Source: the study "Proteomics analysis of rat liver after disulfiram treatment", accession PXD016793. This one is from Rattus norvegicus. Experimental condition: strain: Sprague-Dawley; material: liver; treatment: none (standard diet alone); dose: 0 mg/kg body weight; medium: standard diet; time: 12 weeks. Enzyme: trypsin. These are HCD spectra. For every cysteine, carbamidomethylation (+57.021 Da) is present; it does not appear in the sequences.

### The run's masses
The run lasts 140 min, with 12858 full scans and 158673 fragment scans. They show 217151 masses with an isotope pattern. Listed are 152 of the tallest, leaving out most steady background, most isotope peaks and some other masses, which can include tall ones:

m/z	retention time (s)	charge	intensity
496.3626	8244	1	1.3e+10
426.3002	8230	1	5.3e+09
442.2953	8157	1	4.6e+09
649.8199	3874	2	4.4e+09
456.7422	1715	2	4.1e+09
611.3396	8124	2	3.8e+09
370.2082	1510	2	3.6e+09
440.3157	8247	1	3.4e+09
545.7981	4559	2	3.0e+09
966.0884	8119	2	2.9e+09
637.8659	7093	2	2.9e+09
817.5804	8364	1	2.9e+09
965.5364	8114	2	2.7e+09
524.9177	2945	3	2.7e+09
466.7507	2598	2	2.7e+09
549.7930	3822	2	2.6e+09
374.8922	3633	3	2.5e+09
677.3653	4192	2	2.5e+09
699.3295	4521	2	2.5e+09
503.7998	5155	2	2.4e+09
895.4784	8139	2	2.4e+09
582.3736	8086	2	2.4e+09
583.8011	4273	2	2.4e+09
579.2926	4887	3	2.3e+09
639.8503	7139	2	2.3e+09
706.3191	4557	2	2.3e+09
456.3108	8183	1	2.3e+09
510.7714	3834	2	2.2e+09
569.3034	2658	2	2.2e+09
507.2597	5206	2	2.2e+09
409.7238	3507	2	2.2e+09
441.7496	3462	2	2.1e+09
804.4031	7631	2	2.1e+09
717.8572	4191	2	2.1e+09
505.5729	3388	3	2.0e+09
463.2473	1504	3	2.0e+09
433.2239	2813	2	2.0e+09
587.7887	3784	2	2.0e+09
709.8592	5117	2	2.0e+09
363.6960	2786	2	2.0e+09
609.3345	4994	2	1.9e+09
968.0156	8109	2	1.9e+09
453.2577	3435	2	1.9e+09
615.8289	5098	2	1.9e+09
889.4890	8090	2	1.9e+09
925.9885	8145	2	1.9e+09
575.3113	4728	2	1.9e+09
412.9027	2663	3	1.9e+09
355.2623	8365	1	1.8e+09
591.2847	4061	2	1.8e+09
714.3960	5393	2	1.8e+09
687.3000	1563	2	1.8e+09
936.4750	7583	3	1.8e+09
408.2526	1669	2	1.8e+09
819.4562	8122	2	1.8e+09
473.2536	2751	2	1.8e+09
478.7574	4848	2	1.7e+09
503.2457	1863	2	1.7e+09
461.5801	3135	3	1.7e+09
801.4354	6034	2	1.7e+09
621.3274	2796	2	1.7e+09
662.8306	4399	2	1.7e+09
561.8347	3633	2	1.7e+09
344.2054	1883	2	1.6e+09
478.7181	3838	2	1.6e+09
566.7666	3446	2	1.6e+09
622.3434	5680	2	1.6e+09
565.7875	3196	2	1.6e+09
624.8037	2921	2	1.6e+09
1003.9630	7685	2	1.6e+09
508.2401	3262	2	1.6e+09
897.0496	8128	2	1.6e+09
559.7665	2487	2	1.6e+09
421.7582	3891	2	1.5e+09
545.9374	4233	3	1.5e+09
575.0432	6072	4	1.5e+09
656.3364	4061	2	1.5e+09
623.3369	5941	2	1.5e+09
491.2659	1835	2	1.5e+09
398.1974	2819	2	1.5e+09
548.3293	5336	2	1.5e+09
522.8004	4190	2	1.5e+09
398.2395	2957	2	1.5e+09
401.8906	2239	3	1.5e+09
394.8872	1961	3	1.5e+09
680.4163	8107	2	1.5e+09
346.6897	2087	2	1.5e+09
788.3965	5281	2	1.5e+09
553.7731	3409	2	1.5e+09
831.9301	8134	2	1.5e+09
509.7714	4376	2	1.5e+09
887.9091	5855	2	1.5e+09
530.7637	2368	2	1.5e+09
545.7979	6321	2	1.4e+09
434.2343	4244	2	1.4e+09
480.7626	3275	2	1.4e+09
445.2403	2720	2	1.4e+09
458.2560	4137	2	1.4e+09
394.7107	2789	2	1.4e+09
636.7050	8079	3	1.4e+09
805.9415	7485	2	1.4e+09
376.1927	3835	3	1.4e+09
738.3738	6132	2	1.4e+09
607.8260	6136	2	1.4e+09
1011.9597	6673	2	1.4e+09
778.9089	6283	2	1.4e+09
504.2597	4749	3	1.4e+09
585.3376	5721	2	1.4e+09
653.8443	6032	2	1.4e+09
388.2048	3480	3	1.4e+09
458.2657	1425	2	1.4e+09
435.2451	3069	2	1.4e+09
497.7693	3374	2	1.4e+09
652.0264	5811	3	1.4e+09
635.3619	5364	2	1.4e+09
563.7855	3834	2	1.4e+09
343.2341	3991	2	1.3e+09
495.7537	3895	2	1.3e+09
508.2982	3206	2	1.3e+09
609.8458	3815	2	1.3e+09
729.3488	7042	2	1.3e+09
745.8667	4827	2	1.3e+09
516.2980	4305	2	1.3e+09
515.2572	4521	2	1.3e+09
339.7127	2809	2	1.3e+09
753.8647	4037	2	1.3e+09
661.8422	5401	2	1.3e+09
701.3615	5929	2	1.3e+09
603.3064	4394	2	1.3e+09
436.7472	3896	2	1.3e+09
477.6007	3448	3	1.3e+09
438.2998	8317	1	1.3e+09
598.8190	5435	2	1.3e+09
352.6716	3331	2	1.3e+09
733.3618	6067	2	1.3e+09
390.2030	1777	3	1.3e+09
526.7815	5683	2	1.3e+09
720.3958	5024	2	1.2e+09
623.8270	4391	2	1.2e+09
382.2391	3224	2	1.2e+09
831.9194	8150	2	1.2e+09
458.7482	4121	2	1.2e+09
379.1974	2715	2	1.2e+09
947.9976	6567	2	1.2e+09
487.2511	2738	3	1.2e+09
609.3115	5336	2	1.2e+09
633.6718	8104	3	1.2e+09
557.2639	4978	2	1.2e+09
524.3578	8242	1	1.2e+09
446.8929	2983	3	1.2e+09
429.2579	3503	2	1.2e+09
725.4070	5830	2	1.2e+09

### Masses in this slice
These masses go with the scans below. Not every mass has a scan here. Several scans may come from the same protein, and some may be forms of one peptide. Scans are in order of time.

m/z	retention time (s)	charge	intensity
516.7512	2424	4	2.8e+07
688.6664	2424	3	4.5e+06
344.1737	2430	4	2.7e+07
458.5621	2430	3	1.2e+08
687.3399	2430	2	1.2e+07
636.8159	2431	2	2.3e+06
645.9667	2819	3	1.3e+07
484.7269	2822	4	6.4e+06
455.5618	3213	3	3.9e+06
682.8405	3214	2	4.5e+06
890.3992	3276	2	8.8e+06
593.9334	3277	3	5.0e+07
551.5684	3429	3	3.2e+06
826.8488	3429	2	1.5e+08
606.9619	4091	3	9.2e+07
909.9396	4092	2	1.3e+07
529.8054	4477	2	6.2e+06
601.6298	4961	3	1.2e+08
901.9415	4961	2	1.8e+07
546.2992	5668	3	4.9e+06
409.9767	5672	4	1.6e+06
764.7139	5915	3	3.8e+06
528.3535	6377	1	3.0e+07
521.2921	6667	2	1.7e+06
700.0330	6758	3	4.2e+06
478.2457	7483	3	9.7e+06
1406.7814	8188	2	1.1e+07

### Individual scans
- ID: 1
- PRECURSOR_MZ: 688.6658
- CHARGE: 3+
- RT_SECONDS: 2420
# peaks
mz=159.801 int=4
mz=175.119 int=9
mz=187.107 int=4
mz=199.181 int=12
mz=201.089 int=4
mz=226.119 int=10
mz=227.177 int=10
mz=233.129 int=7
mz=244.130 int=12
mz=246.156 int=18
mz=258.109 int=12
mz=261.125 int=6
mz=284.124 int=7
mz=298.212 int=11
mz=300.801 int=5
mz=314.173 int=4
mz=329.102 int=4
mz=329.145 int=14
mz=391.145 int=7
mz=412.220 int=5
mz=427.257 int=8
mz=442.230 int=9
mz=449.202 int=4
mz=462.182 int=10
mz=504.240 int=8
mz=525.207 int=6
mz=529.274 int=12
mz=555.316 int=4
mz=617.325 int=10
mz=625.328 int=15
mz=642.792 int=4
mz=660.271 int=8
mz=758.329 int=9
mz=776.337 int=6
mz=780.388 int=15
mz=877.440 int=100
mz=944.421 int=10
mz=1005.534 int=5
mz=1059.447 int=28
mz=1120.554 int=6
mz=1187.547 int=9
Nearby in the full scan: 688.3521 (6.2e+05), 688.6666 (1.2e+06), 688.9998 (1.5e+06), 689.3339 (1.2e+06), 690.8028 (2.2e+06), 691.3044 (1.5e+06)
Assigned peaks: y1 +R 175.119 | y2 +A 246.156 | y4 +EE 504.240 | y5 +I 617.325 | y6 +Y 780.388 | y7 +P 877.440 | y8 +K 1005.534 | y9 +D 1120.554 | b4 529.274 | b6 +CS 776.337 | b8 +PA 944.421 | b9 +D 1059.447 | b10 +K 1187.547 | b6-H2O 758.329 | PY-CO internal 233.129 | DK internal 244.130 | PY internal 261.125 | PAD internal 284.124 | PADK internal 412.220
ID: KREDCSPADKPYIEEAR (prob. 99%)
From: Carboxymethylenebutenolidase homolog (Cmbl, Q7TP52)

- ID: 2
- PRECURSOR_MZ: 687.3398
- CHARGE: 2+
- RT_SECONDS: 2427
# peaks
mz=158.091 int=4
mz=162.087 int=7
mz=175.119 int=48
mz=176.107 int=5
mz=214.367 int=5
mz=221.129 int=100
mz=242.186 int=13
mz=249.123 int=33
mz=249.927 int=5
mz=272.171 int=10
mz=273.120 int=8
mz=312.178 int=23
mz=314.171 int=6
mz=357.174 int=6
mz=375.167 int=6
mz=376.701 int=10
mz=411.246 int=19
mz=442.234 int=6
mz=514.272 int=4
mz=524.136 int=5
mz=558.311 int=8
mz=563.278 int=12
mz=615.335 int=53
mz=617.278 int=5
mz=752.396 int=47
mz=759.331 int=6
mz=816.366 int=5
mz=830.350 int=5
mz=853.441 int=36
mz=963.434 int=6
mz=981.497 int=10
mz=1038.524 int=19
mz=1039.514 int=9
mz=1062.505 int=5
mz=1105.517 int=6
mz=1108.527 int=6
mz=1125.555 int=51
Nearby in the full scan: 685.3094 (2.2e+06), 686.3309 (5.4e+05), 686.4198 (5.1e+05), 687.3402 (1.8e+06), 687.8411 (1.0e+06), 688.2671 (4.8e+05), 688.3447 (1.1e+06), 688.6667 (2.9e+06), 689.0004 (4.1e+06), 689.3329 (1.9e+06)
Assigned peaks: y1 +R 175.119 | y2 +H 312.178 | y3 +V 411.246 | y4 +F 558.311 | y5 +G 615.335 | y6 +H 752.396 | y6(2+) 376.701 | y7 +T 853.441 | y8 +Q 981.497 | y9 +G 1038.524 | y10 +S 1125.555 | y10(2+) 563.278 | b2 +TF 249.123 | b8 816.366 | b9 +F 963.434 | b10 +V 1062.505 | y1-NH3 158.091 | y10-NH3 1108.527 | b4-H2O 375.167 | a2 221.129 | SGQ internal 273.120
ID: TFSGQTHGFVHR (prob. 99%)
From: Carboxymethylenebutenolidase homolog (Cmbl, Q7TP52)

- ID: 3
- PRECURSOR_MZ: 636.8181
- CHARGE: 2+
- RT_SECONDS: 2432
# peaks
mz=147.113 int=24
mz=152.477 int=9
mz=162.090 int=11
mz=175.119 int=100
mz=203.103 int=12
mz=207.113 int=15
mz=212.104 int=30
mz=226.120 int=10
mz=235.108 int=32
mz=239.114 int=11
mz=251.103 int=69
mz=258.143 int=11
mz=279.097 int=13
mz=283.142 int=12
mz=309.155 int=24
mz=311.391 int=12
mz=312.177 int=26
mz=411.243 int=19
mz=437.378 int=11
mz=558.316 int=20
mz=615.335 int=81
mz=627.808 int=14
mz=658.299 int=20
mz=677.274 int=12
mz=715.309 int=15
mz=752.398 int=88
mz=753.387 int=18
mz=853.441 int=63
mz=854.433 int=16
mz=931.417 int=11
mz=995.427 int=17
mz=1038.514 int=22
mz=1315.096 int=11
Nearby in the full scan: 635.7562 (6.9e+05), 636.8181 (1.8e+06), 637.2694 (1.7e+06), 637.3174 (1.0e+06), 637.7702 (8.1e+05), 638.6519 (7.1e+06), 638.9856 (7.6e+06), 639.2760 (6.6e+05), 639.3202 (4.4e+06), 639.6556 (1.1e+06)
Relative to scan 2, this peptide measures about 101.04 Da lighter. The two peak together, so the shorter may have broken off the longer in the ion source. The peaks in common include that scan's y1, y2, y3, y4, y5, y6, y7 and y9. Moved by the same mass: that scan's b8 to 715.309 (b7 here).
Assigned peaks: y1 +R 175.119 | y2 +H 312.177 | y3 +V 411.243 | y4 +F 558.316 | y5 +G 615.335 | y6 +H 752.398 | y7 +T 853.441 | y9 +GQ 1038.514 | b2 +FS 235.108 | b6 658.299 | b7 +G 715.309 | a2 207.113 | precursor-H2O(2+) 627.808 | TH internal 239.114
ID: FSGQTHGFVHR (prob. 99%)
From: Carboxymethylenebutenolidase homolog (Cmbl, Q7TP52)

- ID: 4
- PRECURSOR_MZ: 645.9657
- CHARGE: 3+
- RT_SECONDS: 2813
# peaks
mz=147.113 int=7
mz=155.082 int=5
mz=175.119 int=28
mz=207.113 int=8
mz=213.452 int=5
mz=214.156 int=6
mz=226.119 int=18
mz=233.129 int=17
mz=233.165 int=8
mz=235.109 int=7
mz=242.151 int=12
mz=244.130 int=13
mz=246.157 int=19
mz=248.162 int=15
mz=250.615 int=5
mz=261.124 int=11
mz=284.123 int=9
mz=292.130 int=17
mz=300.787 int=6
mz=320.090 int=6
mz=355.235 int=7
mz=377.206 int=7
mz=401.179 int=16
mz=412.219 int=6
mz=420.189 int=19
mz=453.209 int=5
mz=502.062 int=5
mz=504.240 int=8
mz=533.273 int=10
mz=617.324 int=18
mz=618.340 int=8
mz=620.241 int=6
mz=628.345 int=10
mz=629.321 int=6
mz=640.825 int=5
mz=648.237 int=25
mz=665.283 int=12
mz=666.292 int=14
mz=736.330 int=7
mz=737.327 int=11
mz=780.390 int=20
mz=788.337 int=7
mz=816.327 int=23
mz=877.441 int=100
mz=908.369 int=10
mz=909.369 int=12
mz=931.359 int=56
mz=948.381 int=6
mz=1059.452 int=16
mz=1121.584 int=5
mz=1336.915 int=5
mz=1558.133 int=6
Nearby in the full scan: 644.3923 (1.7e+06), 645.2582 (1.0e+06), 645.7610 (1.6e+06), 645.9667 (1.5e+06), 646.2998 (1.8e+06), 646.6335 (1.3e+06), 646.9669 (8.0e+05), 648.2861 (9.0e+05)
Compared with scan 1, the neutral mass is about 128.10 Da lighter. Shared peaks include that scan's y1, y2, y4, y5, y6 and y7. Moved by the same mass: that scan's b4 to 401.179 (b3 here), b6 to 648.237 (b5 here), b8 to 816.327 (b7 here), b9 to 931.359 (b8 here), b10 to 1059.452 (b9 here).
Assigned peaks: y1 +R 175.119 | y2 +A 246.157 | y4 +EE 504.240 | y5 +I 617.324 | y6 +Y 780.390 | y7 +P 877.441 | b3 +RED 401.179 | b5 +CS 648.237 | b7 +PA 816.327 | b8 +D 931.359 | b9 +K 1059.452 | a7 788.337 | PY-CO internal 233.129 | DK internal 244.130 | PY internal 261.124 | PAD internal 284.123 | PADK internal 412.219
ID: REDCSPADKPYIEEAR (prob. 99%)
From: Carboxymethylenebutenolidase homolog (Cmbl, Q7TP52)

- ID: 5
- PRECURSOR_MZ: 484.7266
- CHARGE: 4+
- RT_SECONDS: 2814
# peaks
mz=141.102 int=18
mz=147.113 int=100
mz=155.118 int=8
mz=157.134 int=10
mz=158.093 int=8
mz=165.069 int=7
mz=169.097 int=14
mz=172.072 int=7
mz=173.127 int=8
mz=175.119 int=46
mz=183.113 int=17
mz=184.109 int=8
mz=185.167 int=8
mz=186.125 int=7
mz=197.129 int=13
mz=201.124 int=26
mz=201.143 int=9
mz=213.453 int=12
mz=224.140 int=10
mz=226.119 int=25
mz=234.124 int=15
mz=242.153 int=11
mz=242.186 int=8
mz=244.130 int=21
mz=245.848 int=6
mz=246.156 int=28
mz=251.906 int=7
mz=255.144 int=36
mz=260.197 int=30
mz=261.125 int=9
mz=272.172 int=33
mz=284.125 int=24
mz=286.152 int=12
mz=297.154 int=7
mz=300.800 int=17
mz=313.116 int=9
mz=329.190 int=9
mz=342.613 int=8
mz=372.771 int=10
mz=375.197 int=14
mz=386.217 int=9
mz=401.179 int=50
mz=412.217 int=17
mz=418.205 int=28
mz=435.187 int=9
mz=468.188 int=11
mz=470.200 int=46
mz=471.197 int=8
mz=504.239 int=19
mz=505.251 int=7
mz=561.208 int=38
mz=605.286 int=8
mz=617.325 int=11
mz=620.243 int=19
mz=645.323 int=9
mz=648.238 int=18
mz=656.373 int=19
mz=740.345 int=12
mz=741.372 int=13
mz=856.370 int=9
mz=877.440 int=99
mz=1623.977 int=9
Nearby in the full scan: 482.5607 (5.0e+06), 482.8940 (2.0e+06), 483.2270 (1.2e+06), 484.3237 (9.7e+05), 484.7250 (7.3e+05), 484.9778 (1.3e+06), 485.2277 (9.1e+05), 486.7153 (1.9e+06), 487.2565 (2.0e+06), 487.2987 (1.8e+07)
Same neutral mass as scan 4, at another charge and at about the same time. Shared peaks include scan 4's b3, b5, y1, y2, y4, y5 and y7.
Assigned peaks: y1 +R 175.119 | y2 +A 246.156 | y3 +E 375.197 | y4 +E 504.239 | y5 +I 617.325 | y7 +PY 877.440 | b2 +RE 286.152 | b3 +D 401.179 | b4 +C 561.208 | b5 +S 648.238 | y1-NH3 158.093 | a5 620.243 | PAD internal 284.125 | PADK internal 412.217
ID: REDCSPADKPYIEEAR (prob. 99%)
From: Carboxymethylenebutenolidase homolog (Cmbl, Q7TP52)

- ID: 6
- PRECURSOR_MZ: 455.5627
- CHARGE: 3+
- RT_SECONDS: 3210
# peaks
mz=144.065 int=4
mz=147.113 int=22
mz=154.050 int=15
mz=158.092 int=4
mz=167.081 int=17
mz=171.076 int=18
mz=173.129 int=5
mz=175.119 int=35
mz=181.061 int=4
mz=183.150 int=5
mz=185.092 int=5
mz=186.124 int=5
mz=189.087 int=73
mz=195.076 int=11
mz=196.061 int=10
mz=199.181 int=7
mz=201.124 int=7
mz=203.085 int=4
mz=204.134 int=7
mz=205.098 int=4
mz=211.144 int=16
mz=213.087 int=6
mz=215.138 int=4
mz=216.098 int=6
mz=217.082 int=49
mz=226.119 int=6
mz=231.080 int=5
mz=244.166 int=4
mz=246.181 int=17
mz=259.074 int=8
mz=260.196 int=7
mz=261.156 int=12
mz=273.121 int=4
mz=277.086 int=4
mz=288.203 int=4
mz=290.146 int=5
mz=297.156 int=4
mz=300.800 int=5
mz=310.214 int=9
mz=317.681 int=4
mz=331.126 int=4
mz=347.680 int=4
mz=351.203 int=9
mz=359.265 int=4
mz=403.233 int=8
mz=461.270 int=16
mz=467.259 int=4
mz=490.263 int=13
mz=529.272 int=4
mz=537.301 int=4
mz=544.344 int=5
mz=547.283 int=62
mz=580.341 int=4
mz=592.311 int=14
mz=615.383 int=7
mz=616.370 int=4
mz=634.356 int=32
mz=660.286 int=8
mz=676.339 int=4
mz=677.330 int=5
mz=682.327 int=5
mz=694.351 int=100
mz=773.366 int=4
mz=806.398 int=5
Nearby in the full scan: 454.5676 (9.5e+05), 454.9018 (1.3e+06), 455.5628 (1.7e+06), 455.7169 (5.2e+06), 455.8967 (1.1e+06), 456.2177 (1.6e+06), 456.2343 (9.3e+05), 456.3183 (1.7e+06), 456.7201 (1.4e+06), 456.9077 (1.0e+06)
Assigned peaks: y1 +K 147.113 | y2 +N 261.156 | y4 +SI 461.270 | y5 +M 592.311 | b2 +GK 186.124 | b6 660.286 | b7 +I 773.366
ID: GKSEEEIMSINK (prob. 90%)
From: Carboxylic ester hydrolase (Ces2h, Q32Q55)

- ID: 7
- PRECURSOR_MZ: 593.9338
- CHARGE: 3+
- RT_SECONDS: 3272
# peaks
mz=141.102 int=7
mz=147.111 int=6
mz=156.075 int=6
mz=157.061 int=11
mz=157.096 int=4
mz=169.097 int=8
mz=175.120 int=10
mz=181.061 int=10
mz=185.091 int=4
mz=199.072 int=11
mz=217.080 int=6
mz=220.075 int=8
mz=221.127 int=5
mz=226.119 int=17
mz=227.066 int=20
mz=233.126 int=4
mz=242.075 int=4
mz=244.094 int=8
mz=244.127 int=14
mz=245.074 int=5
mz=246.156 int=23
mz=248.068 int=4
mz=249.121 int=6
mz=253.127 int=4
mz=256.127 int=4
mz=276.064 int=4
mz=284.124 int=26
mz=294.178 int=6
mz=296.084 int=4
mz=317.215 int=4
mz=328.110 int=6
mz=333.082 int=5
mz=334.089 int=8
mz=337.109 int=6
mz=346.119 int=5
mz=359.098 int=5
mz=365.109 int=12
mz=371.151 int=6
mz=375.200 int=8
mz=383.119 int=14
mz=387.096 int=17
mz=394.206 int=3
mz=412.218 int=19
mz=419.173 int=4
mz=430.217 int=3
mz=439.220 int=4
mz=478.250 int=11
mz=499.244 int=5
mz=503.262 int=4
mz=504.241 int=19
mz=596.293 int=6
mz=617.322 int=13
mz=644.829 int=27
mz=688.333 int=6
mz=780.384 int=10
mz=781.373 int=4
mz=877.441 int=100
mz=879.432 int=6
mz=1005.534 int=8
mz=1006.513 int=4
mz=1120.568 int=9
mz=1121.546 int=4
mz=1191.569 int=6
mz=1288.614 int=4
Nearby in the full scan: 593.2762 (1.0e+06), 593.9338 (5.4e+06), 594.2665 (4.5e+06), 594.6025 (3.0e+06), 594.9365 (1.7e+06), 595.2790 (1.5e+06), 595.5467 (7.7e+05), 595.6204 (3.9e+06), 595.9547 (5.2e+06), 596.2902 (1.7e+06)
Relative to scan 4, this peptide measures about 156.10 Da lighter. Shared peaks include that scan's y1, y2, y4, y5, y6 and y7.
Assigned peaks: y1 +R 175.120 | y2 +A 246.156 | y3 +E 375.200 | y4 +E 504.241 | y5 +I 617.322 | y6 +Y 780.384 | y7 +P 877.441 | y7(2+) 439.220 | y8 +K 1005.534 | y9 +D 1120.568 | y10(2+) +A 596.293 | y11(2+) +P 644.829 | y12(2+) +S 688.333 | b2 +ED 245.074 | y7-H2O(2+) 430.217 | b2-H2O 227.066 | b3-H2O 387.096 | a2 217.080 | PA-CO internal 141.102 | SP-CO internal 157.096 | PA internal 169.097 | SP internal 185.091 | CS-CO internal 220.075 | DK internal 244.127 | CS internal 248.068 | SPA internal 256.127 | DC internal 276.064 | PAD internal 284.124 | PADK internal 412.218
ID: EDCSPADKPYIEEAR (prob. 99%)
From: Carboxymethylenebutenolidase homolog (Cmbl, Q7TP52)

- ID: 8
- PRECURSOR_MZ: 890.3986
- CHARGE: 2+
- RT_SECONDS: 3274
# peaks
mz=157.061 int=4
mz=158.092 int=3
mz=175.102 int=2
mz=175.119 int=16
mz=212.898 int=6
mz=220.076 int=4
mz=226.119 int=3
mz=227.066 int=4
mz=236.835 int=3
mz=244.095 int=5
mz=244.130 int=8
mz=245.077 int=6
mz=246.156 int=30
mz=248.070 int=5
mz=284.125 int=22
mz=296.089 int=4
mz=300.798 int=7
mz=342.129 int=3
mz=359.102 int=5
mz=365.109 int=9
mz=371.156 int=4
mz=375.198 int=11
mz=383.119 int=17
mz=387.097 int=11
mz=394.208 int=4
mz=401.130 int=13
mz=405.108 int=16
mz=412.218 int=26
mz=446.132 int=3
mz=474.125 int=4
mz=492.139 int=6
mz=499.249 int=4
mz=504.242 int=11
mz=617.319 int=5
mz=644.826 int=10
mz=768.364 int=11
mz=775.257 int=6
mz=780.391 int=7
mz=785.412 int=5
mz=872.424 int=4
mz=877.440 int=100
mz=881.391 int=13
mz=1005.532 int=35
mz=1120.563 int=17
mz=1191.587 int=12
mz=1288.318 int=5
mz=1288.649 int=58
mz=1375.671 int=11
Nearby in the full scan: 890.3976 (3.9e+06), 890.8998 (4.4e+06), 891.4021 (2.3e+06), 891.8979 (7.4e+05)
The same neutral mass as scan 7, at another charge and at about the same time. Shared peaks include that scan's y3, y4, y5, y6, y7, y8, y9 and y11(2+).
Assigned peaks: y1 +R 175.119 | y2 +A 246.156 | y3 +E 375.198 | y4 +E 504.242 | y5 +I 617.319 | y6 +Y 780.391 | y7 +P 877.440 | y8 +K 1005.532 | y9 +D 1120.563 | y11 +PA 1288.649 | y11(2+) 644.826 | y12 +S 1375.671 | y13(2+) +C 768.364 | b2 +ED 245.077 | b3 +C 405.108 | b4 +S 492.139 | b7 +PAD 775.257 | y1-NH3 158.092 | b2-H2O 227.066 | b3-H2O 387.097 | b4-H2O 474.125 | precursor-H2O(2+) 881.391 | CS-CO internal 220.076 | DK internal 244.130 | CS internal 248.070 | PAD internal 284.125 | SPAD internal 371.156 | PADK internal 412.218
ID: EDCSPADKPYIEEAR (prob. 99%)
From: Carboxymethylenebutenolidase homolog (Cmbl, Q7TP52)

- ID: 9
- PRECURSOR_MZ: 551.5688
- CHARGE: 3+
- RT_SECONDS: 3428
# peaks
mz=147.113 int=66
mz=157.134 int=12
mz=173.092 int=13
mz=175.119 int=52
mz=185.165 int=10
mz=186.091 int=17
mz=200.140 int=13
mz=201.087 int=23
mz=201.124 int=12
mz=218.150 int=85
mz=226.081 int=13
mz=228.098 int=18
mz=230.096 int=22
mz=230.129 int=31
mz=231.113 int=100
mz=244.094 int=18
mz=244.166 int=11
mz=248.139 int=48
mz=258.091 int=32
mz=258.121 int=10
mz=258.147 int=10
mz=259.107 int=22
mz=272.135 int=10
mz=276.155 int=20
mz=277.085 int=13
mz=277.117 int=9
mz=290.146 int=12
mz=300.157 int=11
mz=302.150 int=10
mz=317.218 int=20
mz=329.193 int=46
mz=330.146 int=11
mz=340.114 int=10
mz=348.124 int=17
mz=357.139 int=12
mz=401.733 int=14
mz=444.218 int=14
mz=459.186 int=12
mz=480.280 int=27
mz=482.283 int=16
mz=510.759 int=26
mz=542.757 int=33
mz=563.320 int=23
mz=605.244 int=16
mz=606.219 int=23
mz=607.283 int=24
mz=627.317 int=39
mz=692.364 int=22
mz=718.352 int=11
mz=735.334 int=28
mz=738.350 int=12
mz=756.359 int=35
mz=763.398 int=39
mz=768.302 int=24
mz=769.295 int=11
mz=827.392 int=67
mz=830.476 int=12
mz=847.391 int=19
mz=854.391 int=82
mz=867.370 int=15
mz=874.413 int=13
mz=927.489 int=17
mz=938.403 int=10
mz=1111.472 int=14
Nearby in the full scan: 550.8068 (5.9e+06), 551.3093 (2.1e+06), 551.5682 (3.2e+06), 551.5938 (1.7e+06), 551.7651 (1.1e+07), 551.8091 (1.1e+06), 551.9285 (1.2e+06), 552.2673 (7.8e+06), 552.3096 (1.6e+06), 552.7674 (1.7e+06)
Assigned peaks: y1 +R 175.119 | y4 +IGH 482.283 | y7 +PCD 854.391 | y9 +PC 1111.472 | b2 +[+42.0106]-AN 228.098 | b3 +E 357.139 | b3-NH3 340.114
ID: [+42.0106]-ANEANPCPCDIGHR (prob. 90%)
From: Carboxymethylenebutenolidase homolog (Cmbl, Q7TP52)
Looks chimeric with: IFRDGEEAGAYDGPR (3+), giving y3 329.193 | y4 444.218 | y5 607.283 | b6 718.352 | b7 847.391

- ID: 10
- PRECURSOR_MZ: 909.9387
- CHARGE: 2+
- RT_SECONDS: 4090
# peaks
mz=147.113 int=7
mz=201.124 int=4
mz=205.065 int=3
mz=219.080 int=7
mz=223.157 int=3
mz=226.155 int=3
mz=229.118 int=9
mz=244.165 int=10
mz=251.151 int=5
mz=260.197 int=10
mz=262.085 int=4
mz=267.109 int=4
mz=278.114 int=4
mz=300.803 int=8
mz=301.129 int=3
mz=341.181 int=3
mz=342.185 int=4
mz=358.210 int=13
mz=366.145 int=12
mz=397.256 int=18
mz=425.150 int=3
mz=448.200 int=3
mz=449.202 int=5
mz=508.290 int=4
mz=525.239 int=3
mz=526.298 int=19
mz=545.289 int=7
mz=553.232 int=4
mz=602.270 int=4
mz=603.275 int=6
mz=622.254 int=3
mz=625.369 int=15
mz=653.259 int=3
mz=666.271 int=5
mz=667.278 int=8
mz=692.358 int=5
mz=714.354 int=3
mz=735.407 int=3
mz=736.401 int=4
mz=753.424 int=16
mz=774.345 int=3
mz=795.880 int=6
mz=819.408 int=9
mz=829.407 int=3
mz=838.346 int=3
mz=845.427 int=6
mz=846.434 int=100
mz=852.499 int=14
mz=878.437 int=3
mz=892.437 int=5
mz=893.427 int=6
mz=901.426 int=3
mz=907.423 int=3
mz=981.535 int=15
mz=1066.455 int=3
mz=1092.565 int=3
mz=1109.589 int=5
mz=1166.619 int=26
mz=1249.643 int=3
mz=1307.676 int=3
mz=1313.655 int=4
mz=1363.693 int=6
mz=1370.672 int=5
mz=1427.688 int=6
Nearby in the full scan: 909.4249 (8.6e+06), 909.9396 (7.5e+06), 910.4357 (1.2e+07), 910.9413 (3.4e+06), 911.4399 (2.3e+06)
Assigned peaks: y1 +K 147.113 | y2 +I 260.197 | y3 +H 397.256 | y4 +E 526.298 | y5 +V 625.369 | y6 +Q 753.424 | y7 +V 852.499 | y8 +E 981.535 | y9 +Q 1109.589 | y10 +G 1166.619 | y11 +M[+15.9949] 1313.655 | y12 +G 1370.672 | y13 +G 1427.688 | y13(2+) 714.354 | y14(2+) +Y 795.880 | b2 +LD 229.118 | b4 +YG 449.202 | b6 +GM[+15.9949] 653.259 | b8 +GQ 838.346 | b10 +EV 1066.455 | y4-H2O 508.290 | y6-H2O 735.407 | y6-NH3 736.401 | y9-NH3 1092.565 | y13-CH4SO 1363.693 | b8-CH4SO 774.345 | a2 201.124 | precursor-NH3(2+) 901.426 | GM[+15.9949] internal 205.065 | HI-CO internal 223.157 | HI internal 251.151 | GGM[+15.9949] internal 262.085 | EH internal 267.109 | YGG internal 278.114 | YGGM[+15.9949] internal 425.150
ID: LDYGGM[+15.9949]GQEVQVEHIK (prob. 99%)
From: Carboxymethylenebutenolidase homolog (Cmbl, Q7TP52)

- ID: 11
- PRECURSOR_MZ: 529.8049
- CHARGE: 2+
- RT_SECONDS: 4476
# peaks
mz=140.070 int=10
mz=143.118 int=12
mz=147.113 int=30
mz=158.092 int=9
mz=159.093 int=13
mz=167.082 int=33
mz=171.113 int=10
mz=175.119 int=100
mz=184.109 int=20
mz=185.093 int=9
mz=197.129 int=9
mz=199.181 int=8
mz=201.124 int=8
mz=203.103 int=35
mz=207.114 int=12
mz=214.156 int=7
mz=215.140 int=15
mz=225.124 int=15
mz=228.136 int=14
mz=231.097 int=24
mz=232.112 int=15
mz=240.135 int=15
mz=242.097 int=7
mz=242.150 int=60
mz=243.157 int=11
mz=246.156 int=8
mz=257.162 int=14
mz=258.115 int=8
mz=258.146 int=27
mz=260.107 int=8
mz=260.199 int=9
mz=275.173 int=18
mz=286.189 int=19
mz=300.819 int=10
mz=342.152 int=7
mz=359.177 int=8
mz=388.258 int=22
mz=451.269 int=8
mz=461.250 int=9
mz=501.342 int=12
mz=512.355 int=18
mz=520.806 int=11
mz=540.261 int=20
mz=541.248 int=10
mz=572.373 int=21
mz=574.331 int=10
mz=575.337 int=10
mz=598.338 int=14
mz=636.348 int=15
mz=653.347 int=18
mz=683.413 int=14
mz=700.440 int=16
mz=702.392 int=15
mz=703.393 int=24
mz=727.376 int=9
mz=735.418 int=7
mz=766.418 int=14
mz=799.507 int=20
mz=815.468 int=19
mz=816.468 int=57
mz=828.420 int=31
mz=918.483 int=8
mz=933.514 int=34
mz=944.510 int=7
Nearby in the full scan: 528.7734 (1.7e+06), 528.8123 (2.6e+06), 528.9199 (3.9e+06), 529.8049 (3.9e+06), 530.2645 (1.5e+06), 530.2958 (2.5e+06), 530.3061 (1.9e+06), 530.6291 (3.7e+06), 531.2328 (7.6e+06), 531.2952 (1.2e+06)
Assigned peaks: y1 +K 147.113 | y2 +Q 275.173 | y3 +L 388.258 | y4 +I 501.342 | y5 +A 572.373 | y6 +Q 700.440 | y7 +V 799.507 | b2 +QM 260.107 | b3 +V 359.177 | y2-H2O 257.162 | y2-NH3 258.146 | y6-NH3 683.413 | b2-H2O 242.097 | b3-NH3 342.152 | b5-H2O 540.261 | b5-NH3 541.248 | b6-H2O 653.347 | b7-H2O 766.418 | a2 232.112 | precursor-H2O(2+) 520.806
ID: QMVQAILQK (prob. 99%)
From: Carboxylic ester hydrolase (Ces2h, Q32Q55)

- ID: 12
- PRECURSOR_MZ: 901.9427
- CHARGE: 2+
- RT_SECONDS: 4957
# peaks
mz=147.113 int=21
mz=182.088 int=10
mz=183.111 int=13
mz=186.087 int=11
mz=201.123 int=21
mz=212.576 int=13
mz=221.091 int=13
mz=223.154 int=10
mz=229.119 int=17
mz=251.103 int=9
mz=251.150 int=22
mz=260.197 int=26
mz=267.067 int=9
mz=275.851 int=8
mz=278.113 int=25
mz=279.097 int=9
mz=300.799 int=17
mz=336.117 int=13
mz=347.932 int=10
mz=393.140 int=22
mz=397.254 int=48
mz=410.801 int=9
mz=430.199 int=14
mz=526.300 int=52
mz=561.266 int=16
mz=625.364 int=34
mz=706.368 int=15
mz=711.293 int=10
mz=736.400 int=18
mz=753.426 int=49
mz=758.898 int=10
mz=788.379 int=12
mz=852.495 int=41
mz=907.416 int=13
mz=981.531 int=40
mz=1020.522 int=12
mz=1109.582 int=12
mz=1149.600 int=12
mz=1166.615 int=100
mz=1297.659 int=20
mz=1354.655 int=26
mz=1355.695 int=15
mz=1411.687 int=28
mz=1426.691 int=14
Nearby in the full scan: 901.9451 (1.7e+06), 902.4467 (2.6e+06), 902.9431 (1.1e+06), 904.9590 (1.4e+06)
Relative to scan 10, this peptide measures about 15.99 Da lighter. Recurring here: that scan's y3, y4, y5, y6, y7, y8, y9 and y10. Shifted by that mass, divided by the ion's charge: scan 10's y11 to 1297.659, y12 to 1354.655, y13 to 1411.687, y13(2+) to 706.368.
Assigned peaks: y1 +K 147.113 | y2 +I 260.197 | y3 +H 397.254 | y4 +E 526.300 | y5 +V 625.364 | y6 +Q 753.426 | y7 +V 852.495 | y8 +E 981.531 | y9 +Q 1109.582 | y10 +G 1166.615 | y11 +M 1297.659 | y12 +G 1354.655 | y13 +G 1411.687 | y13(2+) 706.368 | b2 +LD 229.119 | y6-NH3 736.400 | y10-NH3 1149.600 | a2 201.123 | GQ internal 186.087 | YG internal 221.091 | HI-CO internal 223.154 | DY-CO internal 251.103 | HI internal 251.150 | YGG internal 278.113 | DY internal 279.097 | DYG internal 336.117 | DYGG internal 393.140
ID: LDYGGMGQEVQVEHIK (prob. 99%)
From: Carboxymethylenebutenolidase homolog (Cmbl, Q7TP52)

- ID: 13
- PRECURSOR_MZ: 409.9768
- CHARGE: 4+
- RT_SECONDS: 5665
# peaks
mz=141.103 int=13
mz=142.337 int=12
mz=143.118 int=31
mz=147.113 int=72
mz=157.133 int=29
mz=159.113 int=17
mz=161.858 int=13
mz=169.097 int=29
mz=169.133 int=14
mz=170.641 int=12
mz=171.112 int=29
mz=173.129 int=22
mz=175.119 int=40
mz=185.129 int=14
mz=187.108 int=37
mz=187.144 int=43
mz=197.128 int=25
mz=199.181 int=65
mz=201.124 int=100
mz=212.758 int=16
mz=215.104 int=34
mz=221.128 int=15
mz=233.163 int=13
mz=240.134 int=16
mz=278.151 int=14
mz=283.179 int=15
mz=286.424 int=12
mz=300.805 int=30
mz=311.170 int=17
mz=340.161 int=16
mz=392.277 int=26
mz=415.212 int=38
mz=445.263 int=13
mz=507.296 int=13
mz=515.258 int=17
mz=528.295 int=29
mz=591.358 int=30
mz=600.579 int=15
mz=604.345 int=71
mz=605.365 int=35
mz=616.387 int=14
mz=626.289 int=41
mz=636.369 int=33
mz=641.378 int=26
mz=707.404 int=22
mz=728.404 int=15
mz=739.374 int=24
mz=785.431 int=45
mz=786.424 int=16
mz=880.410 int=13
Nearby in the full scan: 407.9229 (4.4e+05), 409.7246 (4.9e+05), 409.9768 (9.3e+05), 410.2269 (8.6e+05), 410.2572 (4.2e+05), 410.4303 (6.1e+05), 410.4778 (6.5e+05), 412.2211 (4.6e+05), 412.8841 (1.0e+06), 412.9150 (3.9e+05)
Assigned peaks: y1 +K 147.113 | y2 +M 278.151 | y3 +H 415.212 | y4 +I 528.295 | y5 +L 641.378 | y6 +S 728.404 | y7 +G 785.431 | b3 +TTH 340.161 | b6 +TGQ 626.289 | b7 +I 739.374
ID: TTHTGQILGSLIHMK (prob. 99%)
From: Carboxylic ester hydrolase (Ces2h, Q32Q55)

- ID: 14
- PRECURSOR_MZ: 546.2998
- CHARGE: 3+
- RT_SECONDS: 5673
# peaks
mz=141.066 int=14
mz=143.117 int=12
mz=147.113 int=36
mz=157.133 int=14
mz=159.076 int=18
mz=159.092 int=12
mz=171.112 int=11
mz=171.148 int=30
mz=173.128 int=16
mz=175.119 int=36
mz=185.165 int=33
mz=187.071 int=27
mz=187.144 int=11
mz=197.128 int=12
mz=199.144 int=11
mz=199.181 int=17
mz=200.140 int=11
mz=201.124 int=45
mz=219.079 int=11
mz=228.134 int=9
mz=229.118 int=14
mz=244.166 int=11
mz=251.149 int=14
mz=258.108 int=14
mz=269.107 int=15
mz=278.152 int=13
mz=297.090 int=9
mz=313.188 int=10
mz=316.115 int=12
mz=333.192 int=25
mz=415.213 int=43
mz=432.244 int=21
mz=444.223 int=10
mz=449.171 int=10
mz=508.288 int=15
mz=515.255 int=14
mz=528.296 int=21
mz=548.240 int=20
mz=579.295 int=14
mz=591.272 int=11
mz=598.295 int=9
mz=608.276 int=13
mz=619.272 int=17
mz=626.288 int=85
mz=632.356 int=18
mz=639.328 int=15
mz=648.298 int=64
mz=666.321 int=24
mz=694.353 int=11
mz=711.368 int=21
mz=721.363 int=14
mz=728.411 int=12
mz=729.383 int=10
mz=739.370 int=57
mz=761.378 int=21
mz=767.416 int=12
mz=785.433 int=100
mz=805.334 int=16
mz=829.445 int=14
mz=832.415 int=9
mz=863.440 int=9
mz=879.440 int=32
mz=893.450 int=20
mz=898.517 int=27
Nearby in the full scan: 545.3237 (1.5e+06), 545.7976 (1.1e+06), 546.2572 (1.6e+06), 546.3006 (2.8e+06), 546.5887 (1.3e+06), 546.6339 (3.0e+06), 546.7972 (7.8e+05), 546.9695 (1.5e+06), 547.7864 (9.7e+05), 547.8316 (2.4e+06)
The same neutral mass as scan 13, at another charge and at about the same time. Shared peaks include that scan's b6, b7, y1, y2, y3, y4, y6 and y7.
Assigned peaks: y1 +K 147.113 | y2 +M 278.152 | y3 +H 415.213 | y4 +I 528.296 | y6 +SL 728.411 | y7 +G 785.433 | y8 +L 898.517 | b6 626.288 | b7 +I 739.370 | y7-H2O 767.416 | b6-H2O 608.276 | b7-H2O 721.363 | a6 598.295
ID: TTHTGQILGSLIHMK (prob. 99%)
From: Carboxylic ester hydrolase (Ces2h, Q32Q55)

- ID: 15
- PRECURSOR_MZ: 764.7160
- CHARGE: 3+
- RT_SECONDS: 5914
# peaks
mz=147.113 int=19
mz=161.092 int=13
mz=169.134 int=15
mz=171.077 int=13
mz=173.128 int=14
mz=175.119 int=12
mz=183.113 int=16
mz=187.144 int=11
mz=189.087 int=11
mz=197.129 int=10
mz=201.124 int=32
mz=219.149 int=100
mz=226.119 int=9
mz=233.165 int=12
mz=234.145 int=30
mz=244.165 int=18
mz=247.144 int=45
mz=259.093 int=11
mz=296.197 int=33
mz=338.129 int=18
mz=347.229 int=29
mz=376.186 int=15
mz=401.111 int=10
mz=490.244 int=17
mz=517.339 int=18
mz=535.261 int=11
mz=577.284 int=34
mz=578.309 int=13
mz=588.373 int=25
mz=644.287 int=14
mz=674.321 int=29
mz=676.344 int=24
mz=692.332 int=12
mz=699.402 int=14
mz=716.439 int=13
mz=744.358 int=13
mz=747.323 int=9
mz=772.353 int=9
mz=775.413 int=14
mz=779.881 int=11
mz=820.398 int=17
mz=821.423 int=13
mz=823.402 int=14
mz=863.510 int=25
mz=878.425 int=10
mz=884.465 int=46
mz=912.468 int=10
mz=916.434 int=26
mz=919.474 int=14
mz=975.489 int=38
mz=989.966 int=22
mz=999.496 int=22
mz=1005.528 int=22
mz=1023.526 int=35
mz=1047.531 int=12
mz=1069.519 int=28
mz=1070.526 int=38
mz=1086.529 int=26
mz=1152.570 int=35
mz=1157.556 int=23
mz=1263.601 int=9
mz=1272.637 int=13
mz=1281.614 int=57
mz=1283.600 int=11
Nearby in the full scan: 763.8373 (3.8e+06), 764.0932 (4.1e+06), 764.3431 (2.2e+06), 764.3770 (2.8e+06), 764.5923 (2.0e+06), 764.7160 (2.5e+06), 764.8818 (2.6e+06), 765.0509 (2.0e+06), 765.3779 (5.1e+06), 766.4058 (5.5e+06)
Assigned peaks: y1 +R 175.119 | y4 +PMS 490.244 | y6 +VS 676.344 | y7 +V 775.413 | y8 +H 912.468 | y9 +S 999.496 | y10 +S 1086.529 | y12 +SV 1272.637 | y15(2+) +GGT 744.358 | y16(2+) +A 779.881 | y17(2+) +S 823.402 | y19(2+) +GE 916.434 | y20(2+) +F 989.966 | b2 +VT 201.124 | y10-NH3 1069.519 | y10-NH3(2+) 535.261 | b2-H2O 183.113 | b3-H2O 296.197 | a2 173.128
ID: VTIFGESAGGTSVSSHVVSPMSR (prob. 99%)
From: Carboxylic ester hydrolase (Ces2h, Q32Q55)

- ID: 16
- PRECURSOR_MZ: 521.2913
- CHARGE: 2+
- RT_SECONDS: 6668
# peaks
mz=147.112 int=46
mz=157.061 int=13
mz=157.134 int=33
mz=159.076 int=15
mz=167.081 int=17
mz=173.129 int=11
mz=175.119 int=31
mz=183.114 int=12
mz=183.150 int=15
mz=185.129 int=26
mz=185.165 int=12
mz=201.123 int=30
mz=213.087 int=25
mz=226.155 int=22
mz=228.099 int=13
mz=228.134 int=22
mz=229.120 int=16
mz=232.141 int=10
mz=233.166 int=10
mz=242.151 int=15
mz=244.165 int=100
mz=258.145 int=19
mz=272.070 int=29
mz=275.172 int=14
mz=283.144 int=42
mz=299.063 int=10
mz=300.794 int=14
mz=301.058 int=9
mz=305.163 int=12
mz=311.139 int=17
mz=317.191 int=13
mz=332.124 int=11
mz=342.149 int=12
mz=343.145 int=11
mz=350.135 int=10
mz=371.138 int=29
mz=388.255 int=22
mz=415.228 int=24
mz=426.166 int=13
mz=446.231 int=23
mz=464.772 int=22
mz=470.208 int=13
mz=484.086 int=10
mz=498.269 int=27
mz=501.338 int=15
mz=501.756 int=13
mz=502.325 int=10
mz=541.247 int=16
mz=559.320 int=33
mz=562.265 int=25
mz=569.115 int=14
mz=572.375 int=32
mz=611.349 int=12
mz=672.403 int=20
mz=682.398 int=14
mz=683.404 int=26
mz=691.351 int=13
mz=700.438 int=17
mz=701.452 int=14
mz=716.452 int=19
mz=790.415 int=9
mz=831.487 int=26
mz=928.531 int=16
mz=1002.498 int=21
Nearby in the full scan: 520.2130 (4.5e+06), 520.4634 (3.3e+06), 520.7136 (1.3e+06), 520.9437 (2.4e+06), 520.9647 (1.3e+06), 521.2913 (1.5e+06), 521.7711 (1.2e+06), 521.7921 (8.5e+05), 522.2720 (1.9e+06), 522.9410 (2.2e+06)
Compared with scan 11, this peptide measures about 17.03 Da lighter. Shared peaks include that scan's y1, y2, y3, y4, y5 and y6. Moved by the same mass: scan 11's b3 to 342.149.
Assigned peaks: y1 +K 147.112 | y2 +Q 275.172 | y3 +L 388.255 | y4 +I 501.338 | y5 +A 572.375 | y6 +Q 700.438 | b3 +[-17.0265]-QMV 342.149 | b4 +Q 470.208 | b5 +A 541.247 | y2-NH3 258.145 | y6-NH3 683.404
ID: [-17.0265]-QMVQAILQK (prob. 99%)
From: Carboxylic ester hydrolase (Ces2h, Q32Q55)

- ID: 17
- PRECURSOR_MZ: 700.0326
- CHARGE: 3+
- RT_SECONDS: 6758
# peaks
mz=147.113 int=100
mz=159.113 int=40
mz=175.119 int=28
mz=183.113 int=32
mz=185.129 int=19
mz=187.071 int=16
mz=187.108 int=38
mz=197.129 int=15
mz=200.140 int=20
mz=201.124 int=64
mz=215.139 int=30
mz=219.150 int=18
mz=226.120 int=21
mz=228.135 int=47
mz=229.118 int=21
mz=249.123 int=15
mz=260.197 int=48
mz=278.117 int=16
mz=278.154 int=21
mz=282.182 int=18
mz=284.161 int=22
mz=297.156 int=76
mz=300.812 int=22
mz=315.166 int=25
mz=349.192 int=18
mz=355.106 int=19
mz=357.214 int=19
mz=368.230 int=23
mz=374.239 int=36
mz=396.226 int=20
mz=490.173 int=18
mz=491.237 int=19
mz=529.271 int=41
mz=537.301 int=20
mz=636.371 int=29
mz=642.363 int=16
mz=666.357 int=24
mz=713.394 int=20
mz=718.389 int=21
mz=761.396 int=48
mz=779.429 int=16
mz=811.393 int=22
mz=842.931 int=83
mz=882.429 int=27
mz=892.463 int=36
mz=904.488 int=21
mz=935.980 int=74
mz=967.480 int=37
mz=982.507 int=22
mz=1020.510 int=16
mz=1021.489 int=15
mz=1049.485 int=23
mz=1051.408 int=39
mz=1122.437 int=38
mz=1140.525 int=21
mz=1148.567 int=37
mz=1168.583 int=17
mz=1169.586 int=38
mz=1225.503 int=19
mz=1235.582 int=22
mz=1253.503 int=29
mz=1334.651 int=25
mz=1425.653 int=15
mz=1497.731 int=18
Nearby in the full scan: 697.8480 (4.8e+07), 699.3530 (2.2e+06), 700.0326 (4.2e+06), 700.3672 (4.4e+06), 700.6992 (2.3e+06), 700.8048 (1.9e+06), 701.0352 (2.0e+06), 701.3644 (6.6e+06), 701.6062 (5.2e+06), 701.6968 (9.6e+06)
Assigned peaks: y1 +K 147.113 | y2 +L 260.197 | y3 +N 374.239 | y4 +Y 537.301 | y5 +V 636.371 | y8 +SED 967.480 | y13(2+) 761.396 | y14(2+) +Y 842.931 | y15(2+) +V 892.463 | y16(2+) +S 935.980 | b3 +AGV 228.135 | b4 +S 315.166 | y3-NH3 357.214 | y11-NH3 1334.651 | b4-H2O 297.156 | b5-H2O 396.226 | a3 200.140
ID: AGVSVYGIIRDSEDVYNLK (prob. 99%)
From: Carboxymethylenebutenolidase homolog (Cmbl, Q7TP52)

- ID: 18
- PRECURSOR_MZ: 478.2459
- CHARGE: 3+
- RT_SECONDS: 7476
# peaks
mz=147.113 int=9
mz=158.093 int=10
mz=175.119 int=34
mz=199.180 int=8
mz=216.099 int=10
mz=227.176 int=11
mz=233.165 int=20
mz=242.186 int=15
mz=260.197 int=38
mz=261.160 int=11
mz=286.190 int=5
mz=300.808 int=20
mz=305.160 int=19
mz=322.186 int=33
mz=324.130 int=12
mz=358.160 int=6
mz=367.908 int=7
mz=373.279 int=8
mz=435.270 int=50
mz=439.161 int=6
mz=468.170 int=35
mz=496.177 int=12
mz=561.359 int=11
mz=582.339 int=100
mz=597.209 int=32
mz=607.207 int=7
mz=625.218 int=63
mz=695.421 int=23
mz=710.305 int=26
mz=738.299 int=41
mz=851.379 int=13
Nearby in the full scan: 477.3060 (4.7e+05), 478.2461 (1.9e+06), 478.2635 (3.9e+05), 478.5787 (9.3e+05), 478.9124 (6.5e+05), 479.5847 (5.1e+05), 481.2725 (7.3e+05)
Assigned peaks: y1 +R 175.119 | y2 +F 322.186 | y3 +I 435.270 | y4 +F 582.339 | y5 +L 695.421 | b3 +ADH 324.130 | b5 +GD 496.177 | b6 +E 625.218 | b7 +I 738.299 | b8 +L 851.379 | y1-NH3 158.093 | y2-NH3 305.160 | b6-H2O 607.207 | a7 710.305 | IL-CO internal 199.180 | IL internal 227.176 | LF-CO internal 233.165 | LF internal 261.160 | DEI internal 358.160
ID: ADHGDEILFIFR (prob. 99%)
From: Carboxylic ester hydrolase (Ces2h, Q32Q55)

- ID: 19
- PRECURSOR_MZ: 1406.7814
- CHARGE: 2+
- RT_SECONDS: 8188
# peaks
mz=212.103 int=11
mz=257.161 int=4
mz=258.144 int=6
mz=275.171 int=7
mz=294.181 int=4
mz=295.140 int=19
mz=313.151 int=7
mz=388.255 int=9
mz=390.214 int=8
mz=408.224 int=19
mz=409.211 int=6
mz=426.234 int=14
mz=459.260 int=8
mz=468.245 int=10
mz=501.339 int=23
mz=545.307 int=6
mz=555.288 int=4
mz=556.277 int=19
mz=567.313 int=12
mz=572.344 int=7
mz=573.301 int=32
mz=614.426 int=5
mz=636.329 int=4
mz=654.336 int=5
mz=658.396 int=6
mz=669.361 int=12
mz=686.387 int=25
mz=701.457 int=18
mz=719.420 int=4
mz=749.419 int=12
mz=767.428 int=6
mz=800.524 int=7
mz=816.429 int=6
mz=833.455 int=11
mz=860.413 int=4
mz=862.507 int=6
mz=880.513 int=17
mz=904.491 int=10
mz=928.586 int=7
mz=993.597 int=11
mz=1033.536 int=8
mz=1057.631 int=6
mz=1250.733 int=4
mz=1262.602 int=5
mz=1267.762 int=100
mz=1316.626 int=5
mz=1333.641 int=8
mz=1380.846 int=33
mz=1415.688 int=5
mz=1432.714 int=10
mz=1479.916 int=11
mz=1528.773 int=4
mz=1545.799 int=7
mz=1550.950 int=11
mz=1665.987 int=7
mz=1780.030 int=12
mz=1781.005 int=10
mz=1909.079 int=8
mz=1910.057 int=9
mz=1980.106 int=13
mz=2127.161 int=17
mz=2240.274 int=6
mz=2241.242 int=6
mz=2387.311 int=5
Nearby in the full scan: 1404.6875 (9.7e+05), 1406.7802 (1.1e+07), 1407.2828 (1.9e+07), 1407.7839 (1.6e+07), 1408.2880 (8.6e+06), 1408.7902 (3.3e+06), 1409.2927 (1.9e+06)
Assigned peaks: y2 +QK 275.171 | y3 +I 388.255 | y4 +L 501.339 | y5 +I 614.426 | y6 +S 701.457 | y7 +V 800.524 | y8 +Q 928.586 | y9 +E 1057.631 | y11 +PL 1267.762 | y12 +I 1380.846 | y13 +V 1479.916 | y14 +A 1550.950 | y15 +D 1665.987 | y16 +N 1780.030 | y17 +E 1909.079 | y18 +A 1980.106 | y19 +F 2127.161 | y20 +I 2240.274 | y21 +F 2387.311 | b2 +NP 212.103 | b3 +T 313.151 | b4 +L 426.234 | b5 +F 573.301 | b6 +I 686.387 | b7 +F 833.455 | b8 +A 904.491 | b9 +E 1033.536 | b11 +ND 1262.602 | b12 +A 1333.641 | b13 +V 1432.714 | b14 +I 1545.799 | y2-H2O 257.161 | y2-NH3 258.144 | y11-NH3 1250.733 | b3-H2O 295.140 | b4-H2O 408.224 | b4-NH3 409.211 | b5-H2O 555.288 | b5-NH3 556.277 | b6-NH3 669.361 | b7-NH3 816.429 | b12-NH3 1316.626 | b13-NH3 1415.688 | b14-NH3 1528.773 | a5 545.307 | a6 658.396 | PTLF internal 459.260 | PLEQ internal 468.245 | PLEQV internal 567.313 | PTLFI internal 572.344
ID: NPTLFIFAENDAVIPLEQVSILIQK (prob. 99%)
From: Carboxymethylenebutenolidase homolog (Cmbl, Q7TP52)

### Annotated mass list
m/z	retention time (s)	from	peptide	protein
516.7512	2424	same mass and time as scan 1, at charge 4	KREDCSPADKPYIEEAR	Cmbl
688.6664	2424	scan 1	KREDCSPADKPYIEEAR	Cmbl
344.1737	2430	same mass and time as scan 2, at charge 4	TFSGQTHGFVHR	Cmbl
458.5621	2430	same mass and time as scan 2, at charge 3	TFSGQTHGFVHR	Cmbl
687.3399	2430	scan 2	TFSGQTHGFVHR	Cmbl
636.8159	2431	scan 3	FSGQTHGFVHR	Cmbl
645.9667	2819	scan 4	REDCSPADKPYIEEAR	Cmbl
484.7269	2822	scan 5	REDCSPADKPYIEEAR	Cmbl
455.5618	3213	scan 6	GKSEEEIMSINK	Ces2h
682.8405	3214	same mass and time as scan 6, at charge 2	GKSEEEIMSINK	Ces2h
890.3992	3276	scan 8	EDCSPADKPYIEEAR	Cmbl
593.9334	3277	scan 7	EDCSPADKPYIEEAR	Cmbl
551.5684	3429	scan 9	[+42.0106]-ANEANPCPCDIGHR	Cmbl
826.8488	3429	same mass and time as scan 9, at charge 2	[+42.0106]-ANEANPCPCDIGHR	Cmbl
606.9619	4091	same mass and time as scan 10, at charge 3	LDYGGM[+15.9949]GQEVQVEHIK	Cmbl
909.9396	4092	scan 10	LDYGGM[+15.9949]GQEVQVEHIK	Cmbl
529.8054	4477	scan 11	QMVQAILQK	Ces2h
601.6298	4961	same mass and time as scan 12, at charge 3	LDYGGMGQEVQVEHIK	Cmbl
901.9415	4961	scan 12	LDYGGMGQEVQVEHIK	Cmbl
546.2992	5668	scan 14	TTHTGQILGSLIHMK	Ces2h
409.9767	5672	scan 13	TTHTGQILGSLIHMK	Ces2h
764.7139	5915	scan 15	VTIFGESAGGTSVSSHVVSPMSR	Ces2h
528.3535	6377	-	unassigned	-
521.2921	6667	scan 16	[-17.0265]-QMVQAILQK	Ces2h
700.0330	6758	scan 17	AGVSVYGIIRDSEDVYNLK	Cmbl
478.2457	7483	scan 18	ADHGDEILFIFR	Ces2h
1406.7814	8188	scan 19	NPTLFIFAENDAVIPLEQVSILIQK	Cmbl

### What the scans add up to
- Scans 1, 2, 3, 4, 5, 7, 8, 9, 10, 12, 17 and 19: 9 peptides of Carboxymethylenebutenolidase homolog (Cmbl, Q7TP52). These scans cover residues 2-31, 150-193 and 206-234 of its 245 residues.
- Scans 6, 11, 13, 14, 15, 16 and 18: 5 peptides of Carboxylic ester hydrolase (Ces2h, Q32Q55). These scans cover residues 34-48, 221-243, 293-304, 365-373 and 454-465 of its 558 residues.